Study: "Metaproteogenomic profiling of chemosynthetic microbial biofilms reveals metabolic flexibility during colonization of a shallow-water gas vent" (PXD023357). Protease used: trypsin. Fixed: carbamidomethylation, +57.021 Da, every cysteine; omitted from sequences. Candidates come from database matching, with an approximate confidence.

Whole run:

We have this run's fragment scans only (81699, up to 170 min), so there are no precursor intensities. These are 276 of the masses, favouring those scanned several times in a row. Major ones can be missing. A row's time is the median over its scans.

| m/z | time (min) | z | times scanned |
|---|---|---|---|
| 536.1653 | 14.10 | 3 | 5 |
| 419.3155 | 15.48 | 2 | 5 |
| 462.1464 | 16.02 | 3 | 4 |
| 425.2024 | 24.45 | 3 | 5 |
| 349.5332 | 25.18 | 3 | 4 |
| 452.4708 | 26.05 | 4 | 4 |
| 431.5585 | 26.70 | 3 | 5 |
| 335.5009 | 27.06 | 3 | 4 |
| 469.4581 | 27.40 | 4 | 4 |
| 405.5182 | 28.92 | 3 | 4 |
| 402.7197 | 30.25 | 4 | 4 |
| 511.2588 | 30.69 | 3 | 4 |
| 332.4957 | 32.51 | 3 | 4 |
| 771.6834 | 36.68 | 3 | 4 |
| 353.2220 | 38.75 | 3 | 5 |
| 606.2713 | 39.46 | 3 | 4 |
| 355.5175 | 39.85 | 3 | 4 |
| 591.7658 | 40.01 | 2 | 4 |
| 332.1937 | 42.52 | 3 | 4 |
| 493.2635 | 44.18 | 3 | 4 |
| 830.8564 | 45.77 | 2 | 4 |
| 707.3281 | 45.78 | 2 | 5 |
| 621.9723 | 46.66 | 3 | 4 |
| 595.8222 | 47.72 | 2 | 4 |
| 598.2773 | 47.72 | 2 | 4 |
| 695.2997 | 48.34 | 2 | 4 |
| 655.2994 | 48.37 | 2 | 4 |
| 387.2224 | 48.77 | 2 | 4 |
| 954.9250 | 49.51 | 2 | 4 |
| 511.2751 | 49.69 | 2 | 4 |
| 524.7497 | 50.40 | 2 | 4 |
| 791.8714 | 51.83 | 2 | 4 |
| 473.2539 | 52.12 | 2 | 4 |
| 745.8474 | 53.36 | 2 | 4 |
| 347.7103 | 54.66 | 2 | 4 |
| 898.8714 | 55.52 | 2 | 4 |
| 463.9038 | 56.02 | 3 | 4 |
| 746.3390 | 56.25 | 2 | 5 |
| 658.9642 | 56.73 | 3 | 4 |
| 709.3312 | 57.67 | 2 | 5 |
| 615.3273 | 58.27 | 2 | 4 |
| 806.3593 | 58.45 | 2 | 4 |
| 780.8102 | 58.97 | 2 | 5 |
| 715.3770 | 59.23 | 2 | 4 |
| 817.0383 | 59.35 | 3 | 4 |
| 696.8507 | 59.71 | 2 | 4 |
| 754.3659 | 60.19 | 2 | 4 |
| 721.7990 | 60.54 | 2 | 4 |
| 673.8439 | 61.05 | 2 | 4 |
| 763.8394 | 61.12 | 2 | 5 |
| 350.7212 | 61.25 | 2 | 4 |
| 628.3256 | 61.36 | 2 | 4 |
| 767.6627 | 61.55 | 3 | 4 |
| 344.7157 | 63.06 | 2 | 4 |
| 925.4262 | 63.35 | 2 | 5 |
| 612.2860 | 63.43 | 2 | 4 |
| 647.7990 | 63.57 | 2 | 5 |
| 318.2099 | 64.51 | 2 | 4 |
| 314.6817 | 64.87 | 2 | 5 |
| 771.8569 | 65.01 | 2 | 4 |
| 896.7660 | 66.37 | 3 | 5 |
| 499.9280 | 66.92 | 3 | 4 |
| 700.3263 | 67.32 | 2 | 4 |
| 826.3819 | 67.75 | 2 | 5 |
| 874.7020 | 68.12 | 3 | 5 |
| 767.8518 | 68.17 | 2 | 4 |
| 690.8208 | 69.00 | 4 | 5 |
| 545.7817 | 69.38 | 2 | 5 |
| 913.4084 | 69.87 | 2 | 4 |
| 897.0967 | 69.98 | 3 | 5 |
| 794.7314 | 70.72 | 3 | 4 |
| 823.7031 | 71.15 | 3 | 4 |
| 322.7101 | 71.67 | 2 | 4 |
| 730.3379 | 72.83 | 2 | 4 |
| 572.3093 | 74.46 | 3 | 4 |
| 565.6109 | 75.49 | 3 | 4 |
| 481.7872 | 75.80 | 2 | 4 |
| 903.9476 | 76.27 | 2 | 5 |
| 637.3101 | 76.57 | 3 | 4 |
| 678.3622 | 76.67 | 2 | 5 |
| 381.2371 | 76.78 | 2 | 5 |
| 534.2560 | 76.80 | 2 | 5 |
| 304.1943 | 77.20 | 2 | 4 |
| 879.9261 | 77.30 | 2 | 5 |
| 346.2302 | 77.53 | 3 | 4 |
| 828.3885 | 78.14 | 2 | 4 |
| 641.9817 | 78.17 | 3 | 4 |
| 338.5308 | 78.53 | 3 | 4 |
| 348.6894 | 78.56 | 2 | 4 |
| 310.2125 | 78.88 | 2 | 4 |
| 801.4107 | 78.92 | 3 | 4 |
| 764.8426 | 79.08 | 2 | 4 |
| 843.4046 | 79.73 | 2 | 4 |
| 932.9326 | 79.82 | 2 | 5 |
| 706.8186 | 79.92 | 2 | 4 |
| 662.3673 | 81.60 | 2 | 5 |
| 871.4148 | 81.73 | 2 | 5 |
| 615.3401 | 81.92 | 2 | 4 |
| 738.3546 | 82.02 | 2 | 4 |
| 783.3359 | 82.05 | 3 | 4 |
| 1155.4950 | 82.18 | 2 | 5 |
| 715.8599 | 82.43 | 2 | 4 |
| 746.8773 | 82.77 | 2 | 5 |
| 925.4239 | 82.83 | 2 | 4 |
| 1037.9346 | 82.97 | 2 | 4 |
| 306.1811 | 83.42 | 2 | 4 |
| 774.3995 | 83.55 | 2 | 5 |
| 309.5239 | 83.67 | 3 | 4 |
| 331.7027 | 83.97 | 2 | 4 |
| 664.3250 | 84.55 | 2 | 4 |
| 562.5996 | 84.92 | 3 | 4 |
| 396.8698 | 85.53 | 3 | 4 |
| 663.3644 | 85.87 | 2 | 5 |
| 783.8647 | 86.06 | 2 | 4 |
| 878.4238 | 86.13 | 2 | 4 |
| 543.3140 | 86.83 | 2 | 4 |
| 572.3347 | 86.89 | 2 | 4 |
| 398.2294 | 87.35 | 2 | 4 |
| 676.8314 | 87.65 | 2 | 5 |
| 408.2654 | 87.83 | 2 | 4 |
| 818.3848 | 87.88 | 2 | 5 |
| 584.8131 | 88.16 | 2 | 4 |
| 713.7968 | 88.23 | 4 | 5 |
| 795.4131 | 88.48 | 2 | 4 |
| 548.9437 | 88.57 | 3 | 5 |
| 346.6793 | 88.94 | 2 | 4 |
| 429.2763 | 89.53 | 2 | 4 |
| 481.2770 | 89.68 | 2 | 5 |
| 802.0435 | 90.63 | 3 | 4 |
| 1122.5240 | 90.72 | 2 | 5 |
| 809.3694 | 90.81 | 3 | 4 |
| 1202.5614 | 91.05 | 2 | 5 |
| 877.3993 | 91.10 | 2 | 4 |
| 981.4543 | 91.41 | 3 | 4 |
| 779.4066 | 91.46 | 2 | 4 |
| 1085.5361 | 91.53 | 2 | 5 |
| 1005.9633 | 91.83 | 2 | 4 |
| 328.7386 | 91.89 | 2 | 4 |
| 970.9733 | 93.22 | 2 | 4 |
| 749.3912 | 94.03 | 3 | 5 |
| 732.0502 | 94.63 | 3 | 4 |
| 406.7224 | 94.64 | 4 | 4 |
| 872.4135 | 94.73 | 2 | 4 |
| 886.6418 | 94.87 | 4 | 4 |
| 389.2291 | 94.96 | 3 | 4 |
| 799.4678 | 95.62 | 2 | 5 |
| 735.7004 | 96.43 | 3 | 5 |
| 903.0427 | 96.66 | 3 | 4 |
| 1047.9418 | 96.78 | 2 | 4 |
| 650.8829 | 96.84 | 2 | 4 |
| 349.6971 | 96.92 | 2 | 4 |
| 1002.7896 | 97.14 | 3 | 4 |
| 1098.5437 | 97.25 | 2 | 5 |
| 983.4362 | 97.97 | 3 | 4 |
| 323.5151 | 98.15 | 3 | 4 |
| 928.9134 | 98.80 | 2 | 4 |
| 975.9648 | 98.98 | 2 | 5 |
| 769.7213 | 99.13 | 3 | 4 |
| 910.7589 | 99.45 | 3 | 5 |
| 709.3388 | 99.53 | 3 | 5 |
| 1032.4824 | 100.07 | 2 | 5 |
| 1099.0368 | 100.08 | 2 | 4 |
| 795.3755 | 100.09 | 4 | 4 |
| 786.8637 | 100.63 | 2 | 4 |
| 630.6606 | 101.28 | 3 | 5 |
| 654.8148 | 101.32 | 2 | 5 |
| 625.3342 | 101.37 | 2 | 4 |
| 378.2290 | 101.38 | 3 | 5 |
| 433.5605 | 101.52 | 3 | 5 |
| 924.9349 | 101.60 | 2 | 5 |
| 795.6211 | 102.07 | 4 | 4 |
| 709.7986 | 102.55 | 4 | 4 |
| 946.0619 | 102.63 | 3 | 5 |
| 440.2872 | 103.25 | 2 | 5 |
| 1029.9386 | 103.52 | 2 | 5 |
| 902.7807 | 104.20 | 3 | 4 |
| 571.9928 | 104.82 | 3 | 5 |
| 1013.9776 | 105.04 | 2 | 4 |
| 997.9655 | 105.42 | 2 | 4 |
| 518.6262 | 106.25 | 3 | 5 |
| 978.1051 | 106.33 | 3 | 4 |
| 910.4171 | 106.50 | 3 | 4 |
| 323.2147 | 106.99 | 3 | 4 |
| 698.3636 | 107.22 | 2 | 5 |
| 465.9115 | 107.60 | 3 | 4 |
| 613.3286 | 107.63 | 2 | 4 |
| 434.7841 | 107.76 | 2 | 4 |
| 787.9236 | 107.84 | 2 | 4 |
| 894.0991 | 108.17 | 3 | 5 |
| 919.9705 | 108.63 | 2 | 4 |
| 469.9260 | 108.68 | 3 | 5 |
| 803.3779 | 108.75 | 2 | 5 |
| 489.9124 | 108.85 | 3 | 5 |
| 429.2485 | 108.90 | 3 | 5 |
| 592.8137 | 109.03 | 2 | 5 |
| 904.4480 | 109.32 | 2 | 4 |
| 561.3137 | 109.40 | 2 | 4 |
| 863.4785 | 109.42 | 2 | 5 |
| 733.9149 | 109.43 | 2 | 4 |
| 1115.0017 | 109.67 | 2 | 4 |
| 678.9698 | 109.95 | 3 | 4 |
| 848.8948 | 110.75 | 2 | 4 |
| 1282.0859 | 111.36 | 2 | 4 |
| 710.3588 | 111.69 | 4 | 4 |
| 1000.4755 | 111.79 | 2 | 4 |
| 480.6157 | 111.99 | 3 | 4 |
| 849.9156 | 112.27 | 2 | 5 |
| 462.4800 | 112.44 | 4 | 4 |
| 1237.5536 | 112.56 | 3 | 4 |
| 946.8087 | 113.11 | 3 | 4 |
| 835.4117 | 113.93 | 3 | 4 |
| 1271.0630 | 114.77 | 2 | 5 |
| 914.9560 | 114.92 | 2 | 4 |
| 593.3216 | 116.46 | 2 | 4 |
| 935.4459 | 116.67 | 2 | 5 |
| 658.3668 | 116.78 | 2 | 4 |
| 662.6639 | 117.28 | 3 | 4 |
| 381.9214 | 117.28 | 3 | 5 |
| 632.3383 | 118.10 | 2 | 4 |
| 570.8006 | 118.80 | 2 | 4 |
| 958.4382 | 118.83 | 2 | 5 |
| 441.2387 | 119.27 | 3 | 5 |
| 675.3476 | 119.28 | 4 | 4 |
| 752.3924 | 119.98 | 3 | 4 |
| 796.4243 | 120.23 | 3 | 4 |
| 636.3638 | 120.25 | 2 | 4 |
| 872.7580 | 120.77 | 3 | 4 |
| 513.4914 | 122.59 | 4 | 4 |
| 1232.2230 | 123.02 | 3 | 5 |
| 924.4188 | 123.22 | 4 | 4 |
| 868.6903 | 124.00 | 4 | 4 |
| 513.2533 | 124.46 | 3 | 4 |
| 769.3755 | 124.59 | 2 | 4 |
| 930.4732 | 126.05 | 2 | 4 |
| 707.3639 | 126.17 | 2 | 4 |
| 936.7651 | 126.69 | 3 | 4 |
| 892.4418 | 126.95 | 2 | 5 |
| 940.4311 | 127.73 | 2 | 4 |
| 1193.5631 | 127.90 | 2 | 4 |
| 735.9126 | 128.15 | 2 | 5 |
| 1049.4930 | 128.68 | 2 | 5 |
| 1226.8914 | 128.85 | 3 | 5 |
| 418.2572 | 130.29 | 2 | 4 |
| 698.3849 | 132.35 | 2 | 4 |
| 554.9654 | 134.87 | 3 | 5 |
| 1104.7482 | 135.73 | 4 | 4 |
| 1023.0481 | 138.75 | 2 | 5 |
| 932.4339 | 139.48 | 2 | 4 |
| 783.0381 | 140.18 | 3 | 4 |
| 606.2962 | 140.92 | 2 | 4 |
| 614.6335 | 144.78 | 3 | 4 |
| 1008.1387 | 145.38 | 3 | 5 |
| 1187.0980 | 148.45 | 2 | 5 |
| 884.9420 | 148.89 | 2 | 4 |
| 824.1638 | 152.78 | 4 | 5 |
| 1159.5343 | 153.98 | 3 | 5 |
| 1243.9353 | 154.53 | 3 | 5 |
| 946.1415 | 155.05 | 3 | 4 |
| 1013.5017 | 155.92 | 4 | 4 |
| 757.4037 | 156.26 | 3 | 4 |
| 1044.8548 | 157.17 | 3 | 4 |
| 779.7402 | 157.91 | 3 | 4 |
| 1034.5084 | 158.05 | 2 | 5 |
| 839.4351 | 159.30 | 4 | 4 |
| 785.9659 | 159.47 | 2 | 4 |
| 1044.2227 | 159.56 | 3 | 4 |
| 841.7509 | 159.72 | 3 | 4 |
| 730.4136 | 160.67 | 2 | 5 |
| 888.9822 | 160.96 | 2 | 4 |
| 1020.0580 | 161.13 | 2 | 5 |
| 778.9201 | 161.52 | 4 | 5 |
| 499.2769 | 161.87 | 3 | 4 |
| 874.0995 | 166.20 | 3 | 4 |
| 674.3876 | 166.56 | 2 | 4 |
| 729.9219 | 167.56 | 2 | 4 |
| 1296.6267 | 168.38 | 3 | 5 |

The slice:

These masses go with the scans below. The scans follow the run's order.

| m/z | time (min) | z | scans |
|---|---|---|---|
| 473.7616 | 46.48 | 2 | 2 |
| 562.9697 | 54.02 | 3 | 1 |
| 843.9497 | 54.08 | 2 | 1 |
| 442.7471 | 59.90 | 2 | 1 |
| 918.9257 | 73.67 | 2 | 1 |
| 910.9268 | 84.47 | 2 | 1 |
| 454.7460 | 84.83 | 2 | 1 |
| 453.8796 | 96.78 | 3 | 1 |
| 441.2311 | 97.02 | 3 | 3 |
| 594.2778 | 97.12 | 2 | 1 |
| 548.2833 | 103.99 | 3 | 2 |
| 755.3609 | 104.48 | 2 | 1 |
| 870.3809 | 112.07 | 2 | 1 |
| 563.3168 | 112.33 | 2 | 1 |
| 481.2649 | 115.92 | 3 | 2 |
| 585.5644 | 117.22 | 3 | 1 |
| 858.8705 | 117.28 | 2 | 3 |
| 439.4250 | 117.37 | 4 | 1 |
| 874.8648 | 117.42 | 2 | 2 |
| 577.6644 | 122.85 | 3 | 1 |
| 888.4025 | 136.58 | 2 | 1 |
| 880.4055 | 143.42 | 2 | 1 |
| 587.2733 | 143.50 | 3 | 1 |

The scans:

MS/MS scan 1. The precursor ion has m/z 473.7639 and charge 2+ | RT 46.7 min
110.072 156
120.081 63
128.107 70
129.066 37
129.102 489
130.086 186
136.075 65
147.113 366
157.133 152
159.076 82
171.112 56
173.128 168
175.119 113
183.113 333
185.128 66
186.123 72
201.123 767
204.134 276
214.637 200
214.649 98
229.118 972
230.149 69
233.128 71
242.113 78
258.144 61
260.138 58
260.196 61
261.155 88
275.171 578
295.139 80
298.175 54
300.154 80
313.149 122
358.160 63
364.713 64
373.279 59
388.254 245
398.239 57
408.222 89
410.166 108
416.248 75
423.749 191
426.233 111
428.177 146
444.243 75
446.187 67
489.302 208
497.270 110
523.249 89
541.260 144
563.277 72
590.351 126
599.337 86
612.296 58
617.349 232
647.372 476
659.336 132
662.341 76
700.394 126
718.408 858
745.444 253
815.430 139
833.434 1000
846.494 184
Peaks accounted for: 147.11 -> y1 +K, 204.13 -> y2 +G, 275.17 -> y3 +A, 388.25 -> y4 +I, 489.30 -> y5 +T, 590.35 -> y6 +T, 647.37 -> y7 +G, 718.41 -> y8 +A, 833.43 -> y9 +D, 229.12 -> b2 +ID, 300.15 -> b3 +A, 129.10 -> y1-18, 130.09 -> y1-17, 186.12 -> y2-18, 258.14 -> y3-17, 700.39 -> y8-18, 815.43 -> y9-18, 541.26 -> b6-18, 201.12 -> a2, 129.07 -> internal-AG, 157.13 -> internal-IA-28, 159.08 -> internal-GT, 185.13 -> internal-IA
Interpretation: IDAGTTIAGK
Match probability: 0.99

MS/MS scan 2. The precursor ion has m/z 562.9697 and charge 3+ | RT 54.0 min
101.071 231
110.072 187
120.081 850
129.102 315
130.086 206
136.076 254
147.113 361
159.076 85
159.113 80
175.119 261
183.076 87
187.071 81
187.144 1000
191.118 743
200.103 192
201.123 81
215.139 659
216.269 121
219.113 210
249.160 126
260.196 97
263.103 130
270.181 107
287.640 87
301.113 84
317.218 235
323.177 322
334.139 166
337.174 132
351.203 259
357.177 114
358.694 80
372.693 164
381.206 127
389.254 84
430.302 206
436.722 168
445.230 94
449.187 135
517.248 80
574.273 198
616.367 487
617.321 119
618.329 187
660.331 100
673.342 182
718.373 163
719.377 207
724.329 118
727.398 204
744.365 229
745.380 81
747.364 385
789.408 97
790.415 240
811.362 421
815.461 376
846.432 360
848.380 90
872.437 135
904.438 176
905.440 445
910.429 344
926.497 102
Peaks accounted for: 147.11 -> y1 +K, 260.20 -> y2 +I, 317.22 -> y3 +G, 159.11 -> y3^2+, 430.30 -> y4 +I, 616.37 -> y6 +GE, 815.46 -> y8 +AQ, 445.23 -> b4, 574.27 -> b5 +E, 287.64 -> b5^2+, 673.34 -> b6 +V, 337.17 -> b6^2+, 372.69 -> b7^2+ +A, 872.44 -> b8 +Q, 436.72 -> b8^2+, 129.10 -> y1-18, 130.09 -> y1-17, 727.40 -> y7-17, 926.50 -> y9-17, 357.18 -> internal-GEIG, 101.07 -> Imm-Q, 110.07 -> Imm-H
Interpretation: LGHHEVAQAQGEIGIK
Match probability: 0.99

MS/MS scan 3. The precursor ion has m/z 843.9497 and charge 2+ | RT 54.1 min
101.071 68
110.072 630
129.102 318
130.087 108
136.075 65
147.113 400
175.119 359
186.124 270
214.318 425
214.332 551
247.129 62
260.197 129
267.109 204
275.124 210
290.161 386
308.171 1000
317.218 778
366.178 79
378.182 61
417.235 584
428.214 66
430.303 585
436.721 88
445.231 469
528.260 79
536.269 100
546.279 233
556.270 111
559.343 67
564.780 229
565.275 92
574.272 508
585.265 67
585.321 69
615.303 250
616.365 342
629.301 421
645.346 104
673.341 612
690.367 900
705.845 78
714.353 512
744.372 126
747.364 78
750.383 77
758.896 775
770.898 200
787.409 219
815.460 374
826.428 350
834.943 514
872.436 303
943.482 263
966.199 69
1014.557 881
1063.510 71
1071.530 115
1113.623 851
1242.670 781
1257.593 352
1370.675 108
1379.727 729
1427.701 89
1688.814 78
The same neutral mass as scan 2, at another charge and at about the same time. Shared peaks include scan 2's b8, b8^2+, y1, y2, y3, y4, y6 and y8.
Peaks accounted for: 147.11 -> y1 +K, 260.20 -> y2 +I, 317.22 -> y3 +G, 430.30 -> y4 +I, 559.34 -> y5 +E, 616.37 -> y6 +G, 815.46 -> y8 +AQ, 1014.56 -> y10 +AQ, 1113.62 -> y11 +V, 1242.67 -> y12 +E, 1379.73 -> y13 +H, 690.37 -> y13^2+, 758.90 -> y14^2+ +H, 787.41 -> y15^2+ +G, 308.17 -> b3 +LGH, 445.23 -> b4 +H, 574.27 -> b5 +E, 673.34 -> b6 +V, 744.37 -> b7 +A, 872.44 -> b8 +Q, 436.72 -> b8^2+, 943.48 -> b9 +A, 1071.53 -> b10 +Q, 536.27 -> b10^2+, 564.78 -> b11^2+ +G, 1257.59 -> b12 +E, 629.30 -> b12^2+, 1370.68 -> b13 +I, 1427.70 -> b14 +G, 714.35 -> b14^2+, 770.90 -> b15^2+ +I, 129.10 -> y1-18, 130.09 -> y1-17, 750.38 -> y14-17^2+, 290.16 -> b3-18, 705.85 -> b14-17^2+, 417.24 -> a4, 546.28 -> a5, 645.35 -> a6, 834.94 -> p-18^2+, 247.13 -> internal-HH-28, 267.11 -> internal-HE, 275.12 -> internal-HH, 366.18 -> internal-HEV, 428.21 -> internal-EVAQ, 101.07 -> Imm-Q, 110.07 -> Imm-H
Interpretation: LGHHEVAQAQGEIGIK
Match probability: 0.99

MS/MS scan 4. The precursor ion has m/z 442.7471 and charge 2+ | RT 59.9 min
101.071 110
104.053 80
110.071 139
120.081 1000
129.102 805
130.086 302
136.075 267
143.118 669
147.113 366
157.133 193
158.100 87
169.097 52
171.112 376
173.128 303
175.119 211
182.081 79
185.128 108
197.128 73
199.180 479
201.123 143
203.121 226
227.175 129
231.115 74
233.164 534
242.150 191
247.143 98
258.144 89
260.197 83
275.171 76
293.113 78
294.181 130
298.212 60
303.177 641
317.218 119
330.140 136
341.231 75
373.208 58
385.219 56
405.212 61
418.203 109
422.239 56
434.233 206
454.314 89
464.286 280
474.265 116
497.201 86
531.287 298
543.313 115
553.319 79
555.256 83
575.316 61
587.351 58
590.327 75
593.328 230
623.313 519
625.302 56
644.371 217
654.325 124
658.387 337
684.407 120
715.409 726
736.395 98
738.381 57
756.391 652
Peaks accounted for: 147.11 -> y1 +K, 260.20 -> y2 +L, 317.22 -> y3 +G, 464.29 -> y4 +F, 593.33 -> y5 +E, 756.39 -> y6 +Y, 625.30 -> b5, 738.38 -> b6 +L, 129.10 -> y1-18, 130.09 -> y1-17, 575.32 -> y5-18, 434.23 -> p-17^2+, 497.20 -> internal-YEFG, 120.08 -> Imm-F, 136.08 -> Imm-Y
Interpretation: KYEFGLK
Match probability: 0.98

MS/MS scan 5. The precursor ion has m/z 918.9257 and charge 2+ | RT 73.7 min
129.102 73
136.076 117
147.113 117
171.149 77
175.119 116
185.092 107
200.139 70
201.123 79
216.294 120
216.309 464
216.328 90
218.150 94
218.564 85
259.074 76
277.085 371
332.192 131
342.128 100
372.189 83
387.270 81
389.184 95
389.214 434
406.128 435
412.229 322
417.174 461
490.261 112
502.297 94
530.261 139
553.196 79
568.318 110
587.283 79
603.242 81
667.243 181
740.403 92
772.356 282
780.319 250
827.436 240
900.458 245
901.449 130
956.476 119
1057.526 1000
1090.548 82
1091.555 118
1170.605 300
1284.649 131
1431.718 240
Peaks accounted for: 147.11 -> y1 +K, 218.15 -> y2 +A, 412.23 -> y4 +HG, 568.32 -> y6 +GV, 740.40 -> y8 +TA, 827.44 -> y9 +S, 956.48 -> y10 +E, 1057.53 -> y11 +T, 1170.61 -> y12 +I, 1284.65 -> y13 +N, 1431.72 -> y14 +F, 277.09 -> b2 +M[+15.9949]E, 406.13 -> b3 +E, 553.20 -> b4 +F, 667.24 -> b5 +N, 780.32 -> b6 +I, 129.10 -> y1-18, 200.14 -> y2-18, 201.12 -> y2-17, 259.07 -> b2-18, 342.13 -> b3-64, 603.24 -> b5-64
Interpretation: M[+15.9949]EEFNITESTAGVHGAK
Match probability: 0.99

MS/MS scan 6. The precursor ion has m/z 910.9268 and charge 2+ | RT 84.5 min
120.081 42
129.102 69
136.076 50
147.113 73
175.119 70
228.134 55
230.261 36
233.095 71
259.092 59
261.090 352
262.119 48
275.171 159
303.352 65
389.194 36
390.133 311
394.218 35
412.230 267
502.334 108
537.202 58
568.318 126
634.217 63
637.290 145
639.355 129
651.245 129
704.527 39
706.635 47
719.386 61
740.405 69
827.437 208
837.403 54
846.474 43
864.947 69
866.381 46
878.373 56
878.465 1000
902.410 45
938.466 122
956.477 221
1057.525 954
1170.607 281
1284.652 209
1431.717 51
Relative to scan 5, the neutral mass is about 16.00 Da lighter. The peaks in common include scan 5's y6, y8, y9, y10, y11, y12, y13 and y14. Moved by the same mass: that scan's b2 to 261.09, b3 to 390.13, b4 to 537.20, b5 to 651.25.
Peaks accounted for: 147.11 -> y1 +K, 275.17 -> y3 +GA, 412.23 -> y4 +H, 568.32 -> y6 +GV, 639.36 -> y7 +A, 740.41 -> y8 +T, 827.44 -> y9 +S, 956.48 -> y10 +E, 1057.53 -> y11 +T, 1170.61 -> y12 +I, 1284.65 -> y13 +N, 1431.72 -> y14 +F, 261.09 -> b2 +ME, 390.13 -> b3 +E, 537.20 -> b4 +F, 651.25 -> b5 +N, 129.10 -> y1-18, 394.22 -> y4-18, 938.47 -> y10-18, 634.22 -> b5-17, 233.10 -> a2, 902.41 -> p-17^2+, 228.13 -> internal-NI, 259.09 -> internal-EE, 262.12 -> internal-FN, 120.08 -> Imm-F
Interpretation: MEEFNITESTAGVHGAK
Match probability: 0.99

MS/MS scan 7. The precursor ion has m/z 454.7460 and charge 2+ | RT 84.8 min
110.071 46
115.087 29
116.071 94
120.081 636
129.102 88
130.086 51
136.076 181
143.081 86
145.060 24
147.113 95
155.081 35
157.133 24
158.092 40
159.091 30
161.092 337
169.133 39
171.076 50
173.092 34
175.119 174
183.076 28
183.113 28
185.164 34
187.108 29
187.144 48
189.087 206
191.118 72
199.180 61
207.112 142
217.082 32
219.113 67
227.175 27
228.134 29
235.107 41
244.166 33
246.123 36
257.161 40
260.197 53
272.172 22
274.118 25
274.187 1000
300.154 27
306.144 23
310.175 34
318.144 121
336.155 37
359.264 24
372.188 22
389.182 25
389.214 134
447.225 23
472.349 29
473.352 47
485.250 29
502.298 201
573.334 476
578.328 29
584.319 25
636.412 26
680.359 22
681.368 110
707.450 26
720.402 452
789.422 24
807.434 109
Peaks accounted for: 175.12 -> y1 +R, 274.19 -> y2 +V, 389.21 -> y3 +D, 502.30 -> y4 +I, 573.33 -> y5 +A, 720.40 -> y6 +F, 807.43 -> y7 +S, 189.09 -> b2 +TS, 336.16 -> b3 +F, 158.09 -> y1-17, 257.16 -> y2-17, 372.19 -> y3-17, 789.42 -> y7-18, 171.08 -> b2-18, 318.14 -> b3-18, 389.18 -> b4-18, 161.09 -> a2, 191.12 -> internal-FA-28, 207.11 -> internal-SF-28, 219.11 -> internal-FA, 235.11 -> internal-SF, 300.15 -> internal-AID, 306.14 -> internal-SFA, 447.23 -> internal-FAID, 120.08 -> Imm-F
Interpretation: TSFAIDVR
Match probability: 0.99

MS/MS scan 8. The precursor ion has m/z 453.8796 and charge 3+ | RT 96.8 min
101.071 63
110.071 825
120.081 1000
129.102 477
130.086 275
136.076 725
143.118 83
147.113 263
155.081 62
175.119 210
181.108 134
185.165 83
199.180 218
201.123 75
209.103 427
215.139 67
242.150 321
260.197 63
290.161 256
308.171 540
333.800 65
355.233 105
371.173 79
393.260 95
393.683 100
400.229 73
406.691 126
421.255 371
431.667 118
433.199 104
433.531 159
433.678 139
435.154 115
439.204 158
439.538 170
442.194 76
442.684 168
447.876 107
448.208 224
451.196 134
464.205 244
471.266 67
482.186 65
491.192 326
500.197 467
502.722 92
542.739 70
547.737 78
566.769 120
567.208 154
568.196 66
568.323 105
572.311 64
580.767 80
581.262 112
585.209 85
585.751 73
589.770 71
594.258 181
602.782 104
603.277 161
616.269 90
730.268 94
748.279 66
Peaks accounted for: 147.11 -> y1 +K, 209.10 -> b2 +HA, 308.17 -> b3 +V, 421.26 -> b4 +I, 568.32 -> b5 +F, 442.68 -> b7^2+ +YD[+37.9469], 500.20 -> b8^2+ +D, 129.10 -> y1-18, 130.09 -> y1-17, 602.78 -> y10-18^2+, 603.28 -> y10-17^2+, 290.16 -> b3-18, 433.68 -> b7-18^2+, 491.19 -> b8-18^2+, 547.74 -> b9-18^2+, 181.11 -> a2, 393.26 -> a4, 447.88 -> p-18^3+, 448.21 -> p-17^3+, 215.14 -> internal-LT, 110.07 -> Imm-H, 120.08 -> Imm-F, 136.08 -> Imm-Y
Interpretation: HAVIFYDDLTK, carrying a calcium ion in place of two protons (+37.947 Da) at an undetermined site
Match probability: 0.90

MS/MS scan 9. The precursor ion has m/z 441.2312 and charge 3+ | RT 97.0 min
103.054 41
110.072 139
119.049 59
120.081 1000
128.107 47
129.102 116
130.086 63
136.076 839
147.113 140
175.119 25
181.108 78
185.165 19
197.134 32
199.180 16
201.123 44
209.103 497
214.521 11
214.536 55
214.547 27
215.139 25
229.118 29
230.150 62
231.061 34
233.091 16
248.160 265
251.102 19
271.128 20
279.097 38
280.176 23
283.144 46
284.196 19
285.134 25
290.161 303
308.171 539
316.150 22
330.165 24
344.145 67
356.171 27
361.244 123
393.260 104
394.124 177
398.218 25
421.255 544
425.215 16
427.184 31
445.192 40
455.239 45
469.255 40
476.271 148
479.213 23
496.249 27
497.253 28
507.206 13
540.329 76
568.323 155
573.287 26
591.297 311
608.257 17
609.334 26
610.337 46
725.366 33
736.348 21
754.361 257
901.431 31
Relative to scan 8, the neutral mass is about 37.95 Da lighter. The peaks in common include scan 8's b2, b3, b4, b5 and y1.
Peaks accounted for: 147.11 -> y1 +K, 248.16 -> y2 +T, 361.24 -> y3 +L, 476.27 -> y4 +D, 591.30 -> y5 +D, 754.36 -> y6 +Y, 901.43 -> y7 +F, 209.10 -> b2 +HA, 308.17 -> b3 +V, 421.26 -> b4 +I, 568.32 -> b5 +F, 129.10 -> y1-18, 130.09 -> y1-17, 230.15 -> y2-18, 573.29 -> y5-18, 736.35 -> y6-18, 290.16 -> b3-18, 181.11 -> a2, 280.18 -> a3, 393.26 -> a4, 540.33 -> a5, 201.12 -> internal-DL-28, 215.14 -> internal-LT, 229.12 -> internal-DL, 231.06 -> internal-DD, 251.10 -> internal-YD-28, 279.10 -> internal-YD, 284.20 -> internal-AVI, 330.17 -> internal-DLT, 344.15 -> internal-DDL, 394.12 -> internal-YDD, 445.19 -> internal-DDLT, 507.21 -> internal-YDDL, 110.07 -> Imm-H, 120.08 -> Imm-F, 136.08 -> Imm-Y
Interpretation: HAVIFYDDLTK
Match probability: 0.99

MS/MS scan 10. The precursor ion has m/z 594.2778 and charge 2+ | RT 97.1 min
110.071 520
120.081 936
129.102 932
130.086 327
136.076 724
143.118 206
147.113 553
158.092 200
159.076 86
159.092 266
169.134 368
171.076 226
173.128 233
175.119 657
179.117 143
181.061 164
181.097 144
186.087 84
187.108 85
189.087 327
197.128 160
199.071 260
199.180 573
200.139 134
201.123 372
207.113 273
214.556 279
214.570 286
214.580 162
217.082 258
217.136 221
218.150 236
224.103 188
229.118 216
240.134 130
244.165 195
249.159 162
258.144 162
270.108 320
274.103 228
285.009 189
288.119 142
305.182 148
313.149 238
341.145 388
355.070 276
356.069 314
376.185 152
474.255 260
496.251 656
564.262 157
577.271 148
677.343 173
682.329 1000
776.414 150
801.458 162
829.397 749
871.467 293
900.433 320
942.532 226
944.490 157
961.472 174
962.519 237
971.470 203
Peaks accounted for: 175.12 -> y1 +R, 496.25 -> y4 +GTY, 682.33 -> y5 +W, 829.40 -> y6 +F, 900.43 -> y7 +A, 971.47 -> y8 +A, 217.08 -> b2 +ES, 288.12 -> b3 +A, 158.09 -> y1-17, 199.07 -> b2-18, 270.11 -> b3-18, 341.15 -> b4-18, 189.09 -> a2, 120.08 -> Imm-F, 136.08 -> Imm-Y, 159.09 -> Imm-W
Interpretation: ESAAFWGTYR
Match probability: 0.99

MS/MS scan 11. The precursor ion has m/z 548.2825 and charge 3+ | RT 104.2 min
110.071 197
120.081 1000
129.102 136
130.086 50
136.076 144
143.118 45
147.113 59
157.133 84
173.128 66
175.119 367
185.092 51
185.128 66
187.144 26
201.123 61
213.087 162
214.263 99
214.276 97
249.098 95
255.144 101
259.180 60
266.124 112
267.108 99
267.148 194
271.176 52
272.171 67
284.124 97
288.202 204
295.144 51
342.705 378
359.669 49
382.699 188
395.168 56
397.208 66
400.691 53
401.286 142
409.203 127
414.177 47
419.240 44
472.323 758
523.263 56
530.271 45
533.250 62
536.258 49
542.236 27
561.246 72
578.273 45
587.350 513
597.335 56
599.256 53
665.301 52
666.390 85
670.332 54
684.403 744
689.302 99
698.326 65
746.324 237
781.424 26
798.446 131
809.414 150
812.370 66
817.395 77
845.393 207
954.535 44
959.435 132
Peaks accounted for: 175.12 -> y1 +R, 288.20 -> y2 +I, 401.29 -> y3 +I, 472.32 -> y4 +A, 587.35 -> y5 +D, 684.40 -> y6 +P, 342.71 -> y6^2+, 798.45 -> y7 +N, 954.54 -> y9 +GV, 295.14 -> b2 +FF, 689.30 -> b5 +E[+14.0157]HN, 746.32 -> b6 +G, 845.39 -> b7 +V, 959.44 -> b8 +N, 271.18 -> y2-17, 666.39 -> y6-18, 781.42 -> y7-17, 267.15 -> a2, 817.40 -> a7, 157.13 -> internal-AI-28, 185.09 -> internal-PD-28, 185.13 -> internal-AI, 213.09 -> internal-PD, 284.12 -> internal-PDA, 395.17 -> internal-E[+14.0157]HN, 397.21 -> internal-PDAI, 542.24 -> internal-FE[+14.0157]HN, 110.07 -> Imm-H, 120.08 -> Imm-F
Interpretation: FFE[+14.0157]HNGVNPDAIIR
Match probability: 0.40
Not ruled out: FFE[+14.0157]HNGVNPDAILR, 0.40

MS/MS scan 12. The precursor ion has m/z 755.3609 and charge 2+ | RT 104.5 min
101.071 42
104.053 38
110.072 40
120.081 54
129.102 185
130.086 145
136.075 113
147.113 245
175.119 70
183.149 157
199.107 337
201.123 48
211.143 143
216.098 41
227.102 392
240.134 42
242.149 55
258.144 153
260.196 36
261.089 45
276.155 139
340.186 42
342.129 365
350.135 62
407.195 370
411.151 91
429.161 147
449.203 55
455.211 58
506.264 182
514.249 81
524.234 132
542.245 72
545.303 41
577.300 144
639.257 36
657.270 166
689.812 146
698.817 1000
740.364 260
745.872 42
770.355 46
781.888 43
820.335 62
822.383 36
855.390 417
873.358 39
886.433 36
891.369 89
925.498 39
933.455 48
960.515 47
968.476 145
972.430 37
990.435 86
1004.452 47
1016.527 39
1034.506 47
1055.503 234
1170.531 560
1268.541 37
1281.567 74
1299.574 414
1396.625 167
Peaks accounted for: 147.11 -> y1 +K, 276.16 -> y2 +E, 407.20 -> y3 +M, 506.26 -> y4 +V, 577.30 -> y5 +A, 740.36 -> y6 +Y, 855.39 -> y7 +D, 968.48 -> y8 +I, 1055.50 -> y9 +S, 1170.53 -> y10 +D, 1299.57 -> y11 +E, 1396.63 -> y12 +P, 698.82 -> y12^2+, 211.14 -> b2 +IP, 340.19 -> b3 +E, 455.21 -> b4 +D, 542.25 -> b5 +S, 770.36 -> b7 +ID, 1004.45 -> b9 +YA, 129.10 -> y1-18, 130.09 -> y1-17, 258.14 -> y2-18, 1281.57 -> y11-18, 689.81 -> y12-18^2+, 524.23 -> b5-18, 183.15 -> a2, 514.25 -> a5, 199.11 -> internal-PE-28, 201.12 -> internal-SI, 227.10 -> internal-PE, 261.09 -> internal-ME, 342.13 -> internal-PED, 350.14 -> internal-DYA, 429.16 -> internal-PEDS, 449.20 -> internal-DYAV, 657.27 -> internal-PEDSID, 104.05 -> Imm-M, 136.08 -> Imm-Y
Interpretation: IPEDSIDYAVMEK
Match probability: 0.99

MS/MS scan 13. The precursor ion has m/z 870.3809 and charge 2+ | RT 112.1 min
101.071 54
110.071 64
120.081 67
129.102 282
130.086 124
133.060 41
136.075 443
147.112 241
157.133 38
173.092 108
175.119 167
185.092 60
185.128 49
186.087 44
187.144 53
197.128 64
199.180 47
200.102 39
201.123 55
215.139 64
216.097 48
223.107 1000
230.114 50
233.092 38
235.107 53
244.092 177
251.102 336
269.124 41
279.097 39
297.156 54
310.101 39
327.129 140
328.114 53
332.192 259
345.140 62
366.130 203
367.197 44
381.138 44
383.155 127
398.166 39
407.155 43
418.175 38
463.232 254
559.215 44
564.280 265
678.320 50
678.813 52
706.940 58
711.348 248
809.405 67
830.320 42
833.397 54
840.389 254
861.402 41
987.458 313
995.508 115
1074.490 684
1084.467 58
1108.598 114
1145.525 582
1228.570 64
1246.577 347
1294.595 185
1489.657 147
Peaks accounted for: 147.11 -> y1 +K, 332.19 -> y3 +GQ, 463.23 -> y4 +M, 564.28 -> y5 +T, 711.35 -> y6 +F, 840.39 -> y7 +E, 987.46 -> y8 +F, 1074.49 -> y9 +S, 1145.53 -> y10 +A, 1246.58 -> y11 +T, 1489.66 -> y13 +DQ, 251.10 -> b2 +SY, 366.13 -> b3 +D, 129.10 -> y1-18, 130.09 -> y1-17, 1228.57 -> y11-18, 678.81 -> y12-18^2+, 233.09 -> b2-18, 223.11 -> a2, 173.09 -> internal-TA, 186.09 -> internal-GQ, 216.10 -> internal-DQ-28, 230.11 -> internal-QT, 235.11 -> internal-SF, 244.09 -> internal-DQ, 279.10 -> internal-YD, 327.13 -> internal-DQT-18, 345.14 -> internal-DQT, 407.16 -> internal-YDQ, 418.18 -> internal-TMGQ, 101.07 -> Imm-Q, 120.08 -> Imm-F, 136.08 -> Imm-Y
Interpretation: SYDQTASFEFTMGQK
Match probability: 0.99

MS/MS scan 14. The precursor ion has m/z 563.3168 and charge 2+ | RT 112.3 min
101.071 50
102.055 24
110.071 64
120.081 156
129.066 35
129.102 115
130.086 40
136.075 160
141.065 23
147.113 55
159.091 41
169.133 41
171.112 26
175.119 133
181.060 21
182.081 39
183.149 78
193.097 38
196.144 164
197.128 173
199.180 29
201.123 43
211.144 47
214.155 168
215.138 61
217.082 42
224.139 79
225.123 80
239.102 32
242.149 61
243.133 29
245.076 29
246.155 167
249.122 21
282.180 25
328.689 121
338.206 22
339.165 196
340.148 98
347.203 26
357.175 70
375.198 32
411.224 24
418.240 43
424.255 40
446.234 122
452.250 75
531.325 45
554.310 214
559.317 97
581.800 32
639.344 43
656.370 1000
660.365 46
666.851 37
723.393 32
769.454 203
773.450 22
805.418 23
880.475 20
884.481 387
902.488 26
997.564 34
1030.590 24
Peaks accounted for: 175.12 -> y1 +R, 246.16 -> y2 +A, 375.20 -> y3 +E, 446.23 -> y4 +A, 559.32 -> y5 +L, 656.37 -> y6 +P, 328.69 -> y6^2+, 769.45 -> y7 +L, 884.48 -> y8 +D, 997.56 -> y9 +L, 242.15 -> b2 +QL, 357.18 -> b3 +D, 880.48 -> b8, 639.34 -> y6-17, 224.14 -> b2-18, 225.12 -> b2-17, 339.17 -> b3-18, 340.15 -> b3-17, 452.25 -> b4-18, 101.07 -> a1, 214.16 -> a2, 554.31 -> p-18^2+, 183.15 -> internal-LP-28, 211.14 -> internal-LP, 282.18 -> internal-PLA, 411.22 -> internal-PLAE, 102.06 -> Imm-E
Interpretation: QLDLPLAEAR
Match probability: 0.99

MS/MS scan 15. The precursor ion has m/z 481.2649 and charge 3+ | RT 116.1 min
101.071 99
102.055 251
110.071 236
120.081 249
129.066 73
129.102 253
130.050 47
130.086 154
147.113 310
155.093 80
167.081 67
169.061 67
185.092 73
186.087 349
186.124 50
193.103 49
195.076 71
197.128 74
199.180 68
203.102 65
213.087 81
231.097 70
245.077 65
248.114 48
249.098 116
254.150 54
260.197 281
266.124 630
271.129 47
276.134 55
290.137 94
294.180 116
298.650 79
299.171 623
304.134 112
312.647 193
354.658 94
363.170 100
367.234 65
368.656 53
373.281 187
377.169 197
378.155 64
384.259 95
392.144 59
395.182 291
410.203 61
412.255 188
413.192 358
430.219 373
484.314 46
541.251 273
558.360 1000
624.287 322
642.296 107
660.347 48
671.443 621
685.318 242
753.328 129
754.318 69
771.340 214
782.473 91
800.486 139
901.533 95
Peaks accounted for: 147.11 -> y1 +K, 260.20 -> y2 +L, 373.28 -> y3 +L, 558.36 -> y5 +GQ, 671.44 -> y6 +I, 800.49 -> y7 +E, 901.53 -> y8 +T, 266.12 -> b2 +HQ, 413.19 -> b3 +F, 541.25 -> b4 +Q, 271.13 -> b4^2+, 642.30 -> b5 +T, 771.34 -> b6 +E, 129.10 -> y1-18, 130.09 -> y1-17, 484.31 -> y4-17, 782.47 -> y7-18, 248.11 -> b2-18, 249.10 -> b2-17, 395.18 -> b3-18, 624.29 -> b5-18, 312.65 -> b5-18^2+, 753.33 -> b6-18, 754.32 -> b6-17, 377.17 -> b6-18^2+, 186.09 -> internal-GQ, 203.10 -> internal-TE-28, 213.09 -> internal-TE-18, 231.10 -> internal-TE, 276.13 -> internal-QF, 299.17 -> internal-IGQ, 412.26 -> internal-IGQL, 101.07 -> Imm-Q, 102.06 -> Imm-E, 110.07 -> Imm-H, 120.08 -> Imm-F
Interpretation: HQFQTEIGQLLK
Match probability: 0.99

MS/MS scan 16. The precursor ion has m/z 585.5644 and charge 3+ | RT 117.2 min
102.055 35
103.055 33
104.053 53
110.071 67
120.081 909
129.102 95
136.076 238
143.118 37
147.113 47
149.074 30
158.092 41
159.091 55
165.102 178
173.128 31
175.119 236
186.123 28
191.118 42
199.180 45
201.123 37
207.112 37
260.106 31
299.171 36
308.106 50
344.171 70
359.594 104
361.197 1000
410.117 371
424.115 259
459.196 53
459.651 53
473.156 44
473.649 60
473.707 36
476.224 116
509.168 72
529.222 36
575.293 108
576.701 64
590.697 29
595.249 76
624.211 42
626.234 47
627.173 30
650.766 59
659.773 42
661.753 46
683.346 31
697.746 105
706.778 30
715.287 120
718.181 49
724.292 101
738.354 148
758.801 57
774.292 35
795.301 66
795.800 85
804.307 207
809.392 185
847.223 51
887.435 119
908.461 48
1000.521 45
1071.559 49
Peaks accounted for: 175.12 -> y1 +R, 361.20 -> y2 +W, 476.22 -> y3 +D, 575.29 -> y4 +V, 738.35 -> y5 +Y, 809.39 -> y6 +A, 908.46 -> y7 +V, 659.77 -> y10^2+ +E[+37.9469]NE, 724.29 -> y11^2+ +E, 804.31 -> y12^2+ +C, 308.11 -> b2 +FC, 718.18 -> b5 +EE[+37.9469]N, 847.22 -> b6 +E, 158.09 -> y1-17, 344.17 -> y2-17, 459.20 -> y3-17, 650.77 -> y10-18^2+, 715.29 -> y11-18^2+, 795.30 -> y12-18^2+, 795.80 -> y12-17^2+, 102.06 -> Imm-E, 120.08 -> Imm-F, 136.08 -> Imm-Y, 159.09 -> Imm-W
Interpretation: FCEENEVAYVDWR with a calcium ion in place of two protons (+37.947 Da) (unlocalised)
Match probability: 0.90

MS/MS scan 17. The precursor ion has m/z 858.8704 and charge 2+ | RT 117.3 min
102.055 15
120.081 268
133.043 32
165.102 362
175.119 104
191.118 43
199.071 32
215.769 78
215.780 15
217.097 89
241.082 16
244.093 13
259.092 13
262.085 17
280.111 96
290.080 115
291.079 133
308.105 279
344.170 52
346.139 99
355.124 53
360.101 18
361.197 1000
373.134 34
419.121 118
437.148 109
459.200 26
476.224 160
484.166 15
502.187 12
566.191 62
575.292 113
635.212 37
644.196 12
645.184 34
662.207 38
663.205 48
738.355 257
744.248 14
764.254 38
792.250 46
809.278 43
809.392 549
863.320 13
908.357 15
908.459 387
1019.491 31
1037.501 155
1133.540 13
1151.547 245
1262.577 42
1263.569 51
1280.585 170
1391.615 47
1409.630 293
Against scan 16, the neutral mass is about 37.95 Da lighter. The peaks in common include that scan's b2, y1, y2, y3, y4, y5, y6 and y7. Shifted by that mass: scan 16's b6 to 809.28.
Peaks accounted for: 175.12 -> y1 +R, 361.20 -> y2 +W, 476.22 -> y3 +D, 575.29 -> y4 +V, 738.36 -> y5 +Y, 809.39 -> y6 +A, 908.46 -> y7 +V, 1037.50 -> y8 +E, 1151.55 -> y9 +N, 1280.59 -> y10 +E, 1409.63 -> y11 +E, 308.11 -> b2 +FC, 437.15 -> b3 +E, 566.19 -> b4 +E, 809.28 -> b6 +NE, 344.17 -> y2-17, 459.20 -> y3-17, 1019.49 -> y8-18, 1133.54 -> y9-18, 1262.58 -> y10-18, 1263.57 -> y10-17, 1391.62 -> y11-18, 663.21 -> b5-17, 792.25 -> b6-17, 280.11 -> a2, 241.08 -> internal-EE-18, 244.09 -> internal-EN, 259.09 -> internal-EE, 262.09 -> internal-CE-28, 290.08 -> internal-CE, 355.12 -> internal-EEN-18, 373.13 -> internal-EEN, 419.12 -> internal-CEE, 102.06 -> Imm-E, 120.08 -> Imm-F, 133.04 -> Imm-C(cam)
Interpretation: FCEENEVAYVDWR
Match probability: 0.99

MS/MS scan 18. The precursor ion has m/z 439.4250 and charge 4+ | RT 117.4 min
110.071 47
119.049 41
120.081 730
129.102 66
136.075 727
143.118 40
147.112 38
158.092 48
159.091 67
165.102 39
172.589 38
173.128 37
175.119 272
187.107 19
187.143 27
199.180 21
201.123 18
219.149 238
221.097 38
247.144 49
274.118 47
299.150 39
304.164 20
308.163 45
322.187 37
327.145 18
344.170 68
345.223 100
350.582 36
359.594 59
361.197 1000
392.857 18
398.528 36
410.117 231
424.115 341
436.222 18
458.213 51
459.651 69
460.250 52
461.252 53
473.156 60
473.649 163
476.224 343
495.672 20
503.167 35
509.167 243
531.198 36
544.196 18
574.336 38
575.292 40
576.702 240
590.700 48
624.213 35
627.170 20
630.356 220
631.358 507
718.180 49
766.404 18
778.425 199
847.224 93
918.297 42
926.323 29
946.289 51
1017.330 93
The same neutral mass as scan 16, in a different charge state and at about the same time. The peaks in common include scan 16's b5, b6, y1, y2, y3 and y4.
Peaks accounted for: 175.12 -> y1 +R, 361.20 -> y2 +W, 476.22 -> y3 +D, 575.29 -> y4 +V, 718.18 -> b5, 847.22 -> b6 +E, 946.29 -> b7 +V, 1017.33 -> b8 +A, 158.09 -> y1-17, 344.17 -> y2-17, 172.59 -> y2-17^2+, 458.21 -> y3-18, 918.30 -> a7, 120.08 -> Imm-F, 136.08 -> Imm-Y, 159.09 -> Imm-W
Interpretation: FCEENEVAYVDWR with a calcium ion in place of two protons (+37.947 Da) (unlocalised)
Match probability: 0.90

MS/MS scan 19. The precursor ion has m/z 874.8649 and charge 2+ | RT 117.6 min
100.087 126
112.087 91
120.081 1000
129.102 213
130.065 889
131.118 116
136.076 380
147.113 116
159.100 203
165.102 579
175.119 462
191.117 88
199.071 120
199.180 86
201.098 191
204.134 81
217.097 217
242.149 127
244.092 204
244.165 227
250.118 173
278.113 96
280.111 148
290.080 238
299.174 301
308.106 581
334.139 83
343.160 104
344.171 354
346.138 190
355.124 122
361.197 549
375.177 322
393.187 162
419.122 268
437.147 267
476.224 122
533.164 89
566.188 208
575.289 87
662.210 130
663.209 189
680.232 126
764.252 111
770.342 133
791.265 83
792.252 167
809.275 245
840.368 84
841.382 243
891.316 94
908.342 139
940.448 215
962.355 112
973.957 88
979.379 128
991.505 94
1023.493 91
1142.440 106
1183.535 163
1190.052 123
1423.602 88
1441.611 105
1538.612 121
Peaks accounted for: -
Interpretation: unassigned

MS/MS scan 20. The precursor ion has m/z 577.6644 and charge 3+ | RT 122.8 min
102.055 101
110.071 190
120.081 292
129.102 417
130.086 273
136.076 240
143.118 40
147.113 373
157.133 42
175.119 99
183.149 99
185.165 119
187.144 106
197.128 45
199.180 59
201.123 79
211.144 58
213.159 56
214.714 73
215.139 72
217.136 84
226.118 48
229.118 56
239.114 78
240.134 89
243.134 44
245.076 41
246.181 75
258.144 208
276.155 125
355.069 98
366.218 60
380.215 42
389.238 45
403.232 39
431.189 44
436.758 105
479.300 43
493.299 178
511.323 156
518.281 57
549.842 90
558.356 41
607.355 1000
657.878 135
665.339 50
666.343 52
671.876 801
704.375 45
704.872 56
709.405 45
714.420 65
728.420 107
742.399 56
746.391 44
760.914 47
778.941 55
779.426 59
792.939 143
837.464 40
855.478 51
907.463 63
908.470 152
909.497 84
Peaks accounted for: -
Interpretation: none found

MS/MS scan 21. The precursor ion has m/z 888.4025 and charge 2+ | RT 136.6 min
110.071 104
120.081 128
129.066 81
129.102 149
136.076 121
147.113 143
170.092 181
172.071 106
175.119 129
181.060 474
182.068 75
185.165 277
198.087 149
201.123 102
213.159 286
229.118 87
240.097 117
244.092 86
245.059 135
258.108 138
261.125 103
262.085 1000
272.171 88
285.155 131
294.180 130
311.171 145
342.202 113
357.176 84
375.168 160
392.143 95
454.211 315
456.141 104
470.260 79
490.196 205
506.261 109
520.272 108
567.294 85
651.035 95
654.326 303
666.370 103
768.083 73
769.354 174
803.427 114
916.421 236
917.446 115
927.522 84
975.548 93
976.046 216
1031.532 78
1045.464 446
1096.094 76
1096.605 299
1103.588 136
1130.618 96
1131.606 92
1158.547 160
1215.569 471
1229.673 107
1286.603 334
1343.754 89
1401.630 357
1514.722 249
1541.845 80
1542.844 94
Peaks accounted for: 147.11 -> y1 +K, 294.18 -> y2 +F, 454.21 -> y3 +C, 567.29 -> y4 +L, 654.33 -> y5 +S, 769.35 -> y6 +D, 916.42 -> y7 +F, 1045.46 -> y8 +E, 1158.55 -> y9 +I, 1215.57 -> y10 +G, 1286.60 -> y11 +A, 1401.63 -> y12 +D, 1514.72 -> y13 +L, 262.09 -> b2 +NM[+15.9949], 375.17 -> b3 +L, 490.20 -> b4 +D, 129.10 -> y1-18, 198.09 -> b2-64, 245.06 -> b2-17, 311.17 -> b3-64, 129.07 -> internal-AG, 201.12 -> internal-SL, 229.12 -> internal-LD, 244.09 -> internal-DAG, 261.13 -> internal-M[+15.9949]L, 357.18 -> internal-LDAG, 392.14 -> internal-EFD, 120.08 -> Imm-F
Interpretation: NM[+15.9949]LDAGIEFDSLCFK
Match probability: 0.99

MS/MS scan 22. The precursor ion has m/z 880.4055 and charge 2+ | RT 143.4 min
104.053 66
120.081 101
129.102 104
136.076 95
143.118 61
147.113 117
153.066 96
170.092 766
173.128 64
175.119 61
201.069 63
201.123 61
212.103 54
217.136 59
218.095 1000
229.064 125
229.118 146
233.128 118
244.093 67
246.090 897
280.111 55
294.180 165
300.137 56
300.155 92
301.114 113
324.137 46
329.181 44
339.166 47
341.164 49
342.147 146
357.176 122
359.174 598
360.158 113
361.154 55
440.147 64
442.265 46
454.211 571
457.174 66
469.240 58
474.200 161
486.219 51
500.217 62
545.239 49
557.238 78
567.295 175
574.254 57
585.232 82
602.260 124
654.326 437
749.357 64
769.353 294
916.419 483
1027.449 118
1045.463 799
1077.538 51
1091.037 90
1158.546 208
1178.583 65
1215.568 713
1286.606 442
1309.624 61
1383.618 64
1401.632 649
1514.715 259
Compared with scan 21, the neutral mass is about 15.99 Da lighter. Shared peaks include that scan's y6, y7, y8, y9, y10, y11, y12 and y13. Moved by the same mass: that scan's b2 to 246.09, b3 to 359.17, b4 to 474.20.
Peaks accounted for: 147.11 -> y1 +K, 294.18 -> y2 +F, 454.21 -> y3 +C, 567.30 -> y4 +L, 654.33 -> y5 +S, 769.35 -> y6 +D, 916.42 -> y7 +F, 1045.46 -> y8 +E, 1158.55 -> y9 +I, 1215.57 -> y10 +G, 1286.61 -> y11 +A, 1401.63 -> y12 +D, 1514.72 -> y13 +L, 246.09 -> b2 +NM, 359.17 -> b3 +L, 474.20 -> b4 +D, 545.24 -> b5 +A, 602.26 -> b6 +G, 129.10 -> y1-18, 1027.45 -> y8-18, 1383.62 -> y12-18, 229.06 -> b2-17, 341.16 -> b3-18, 342.15 -> b3-17, 457.17 -> b4-17, 585.23 -> b6-17, 218.10 -> a2, 173.13 -> internal-SL-28, 201.12 -> internal-SL, 229.12 -> internal-LD, 244.09 -> internal-DAG, 300.16 -> internal-LDA, 357.18 -> internal-LDAG, 360.16 -> internal-MLD, 361.15 -> internal-SLC, 104.05 -> Imm-M, 120.08 -> Imm-F
Interpretation: NMLDAGIEFDSLCFK
Match probability: 0.99

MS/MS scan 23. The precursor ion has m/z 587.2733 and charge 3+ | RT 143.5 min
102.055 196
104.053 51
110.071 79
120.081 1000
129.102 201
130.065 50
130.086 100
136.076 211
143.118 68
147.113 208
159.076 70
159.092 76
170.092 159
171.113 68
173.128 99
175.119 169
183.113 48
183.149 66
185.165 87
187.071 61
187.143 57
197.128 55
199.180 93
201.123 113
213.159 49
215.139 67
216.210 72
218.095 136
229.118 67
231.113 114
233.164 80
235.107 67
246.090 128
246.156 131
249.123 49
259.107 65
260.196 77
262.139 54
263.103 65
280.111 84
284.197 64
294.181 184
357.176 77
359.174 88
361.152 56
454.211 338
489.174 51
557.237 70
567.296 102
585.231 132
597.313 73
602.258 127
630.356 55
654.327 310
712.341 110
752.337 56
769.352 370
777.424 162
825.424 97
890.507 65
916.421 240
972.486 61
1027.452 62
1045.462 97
Same neutral mass as scan 22, at another charge and at about the same time. Recurring here: scan 22's y1, y2, y3, y4, y5, y6, y7 and y8.
Peaks accounted for: 147.11 -> y1 +K, 294.18 -> y2 +F, 454.21 -> y3 +C, 567.30 -> y4 +L, 654.33 -> y5 +S, 769.35 -> y6 +D, 916.42 -> y7 +F, 1045.46 -> y8 +E, 246.09 -> b2 +NM, 359.17 -> b3 +L, 602.26 -> b6 +DAG, 129.10 -> y1-18, 130.09 -> y1-17, 1027.45 -> y8-18, 585.23 -> b6-17, 218.10 -> a2, 143.12 -> internal-GI-28, 159.08 -> internal-DA-28, 171.11 -> internal-GI, 173.13 -> internal-SL-28, 183.11 -> internal-SL-18, 187.07 -> internal-DA, 201.12 -> internal-SL, 229.12 -> internal-LD, 235.11 -> internal-FD-28, 263.10 -> internal-FD, 357.18 -> internal-LDAG, 361.15 -> internal-SLC, 102.06 -> Imm-E, 104.05 -> Imm-M, 120.08 -> Imm-F
Interpretation: NMLDAGIEFDSLCFK
Match probability: 0.99

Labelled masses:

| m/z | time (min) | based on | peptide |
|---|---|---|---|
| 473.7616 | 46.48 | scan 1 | IDAGTTIAGK |
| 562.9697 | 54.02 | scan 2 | LGHHEVAQAQGEIGIK |
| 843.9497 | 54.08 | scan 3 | LGHHEVAQAQGEIGIK |
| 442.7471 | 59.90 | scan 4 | KYEFGLK |
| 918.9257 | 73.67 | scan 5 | M[+15.9949]EEFNITESTAGVHGAK |
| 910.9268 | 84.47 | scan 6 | MEEFNITESTAGVHGAK |
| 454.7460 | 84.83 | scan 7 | TSFAIDVR |
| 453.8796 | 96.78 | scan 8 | HAVIFYDDLTK + a calcium ion in place of two protons (+37.947 Da) (site open) |
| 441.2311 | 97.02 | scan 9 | HAVIFYDDLTK |
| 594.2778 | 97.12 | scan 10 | ESAAFWGTYR |
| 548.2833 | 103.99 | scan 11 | FFE[+14.0157]HNGVNPDAIIR (I or L uncertain) |
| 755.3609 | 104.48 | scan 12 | IPEDSIDYAVMEK |
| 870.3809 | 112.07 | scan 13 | SYDQTASFEFTMGQK |
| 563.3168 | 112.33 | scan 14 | QLDLPLAEAR |
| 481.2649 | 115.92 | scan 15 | HQFQTEIGQLLK |
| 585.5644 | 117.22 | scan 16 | FCEENEVAYVDWR plus a calcium ion in place of two protons (+37.947 Da), site not determined |
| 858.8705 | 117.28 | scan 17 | FCEENEVAYVDWR |
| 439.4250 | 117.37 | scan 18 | FCEENEVAYVDWR with a calcium ion in place of two protons (+37.947 Da) (unlocalised) |
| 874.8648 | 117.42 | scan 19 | not assigned |
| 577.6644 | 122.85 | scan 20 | not assigned |
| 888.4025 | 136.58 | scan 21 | NM[+15.9949]LDAGIEFDSLCFK |
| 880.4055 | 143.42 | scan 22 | NMLDAGIEFDSLCFK |
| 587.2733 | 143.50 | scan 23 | NMLDAGIEFDSLCFK |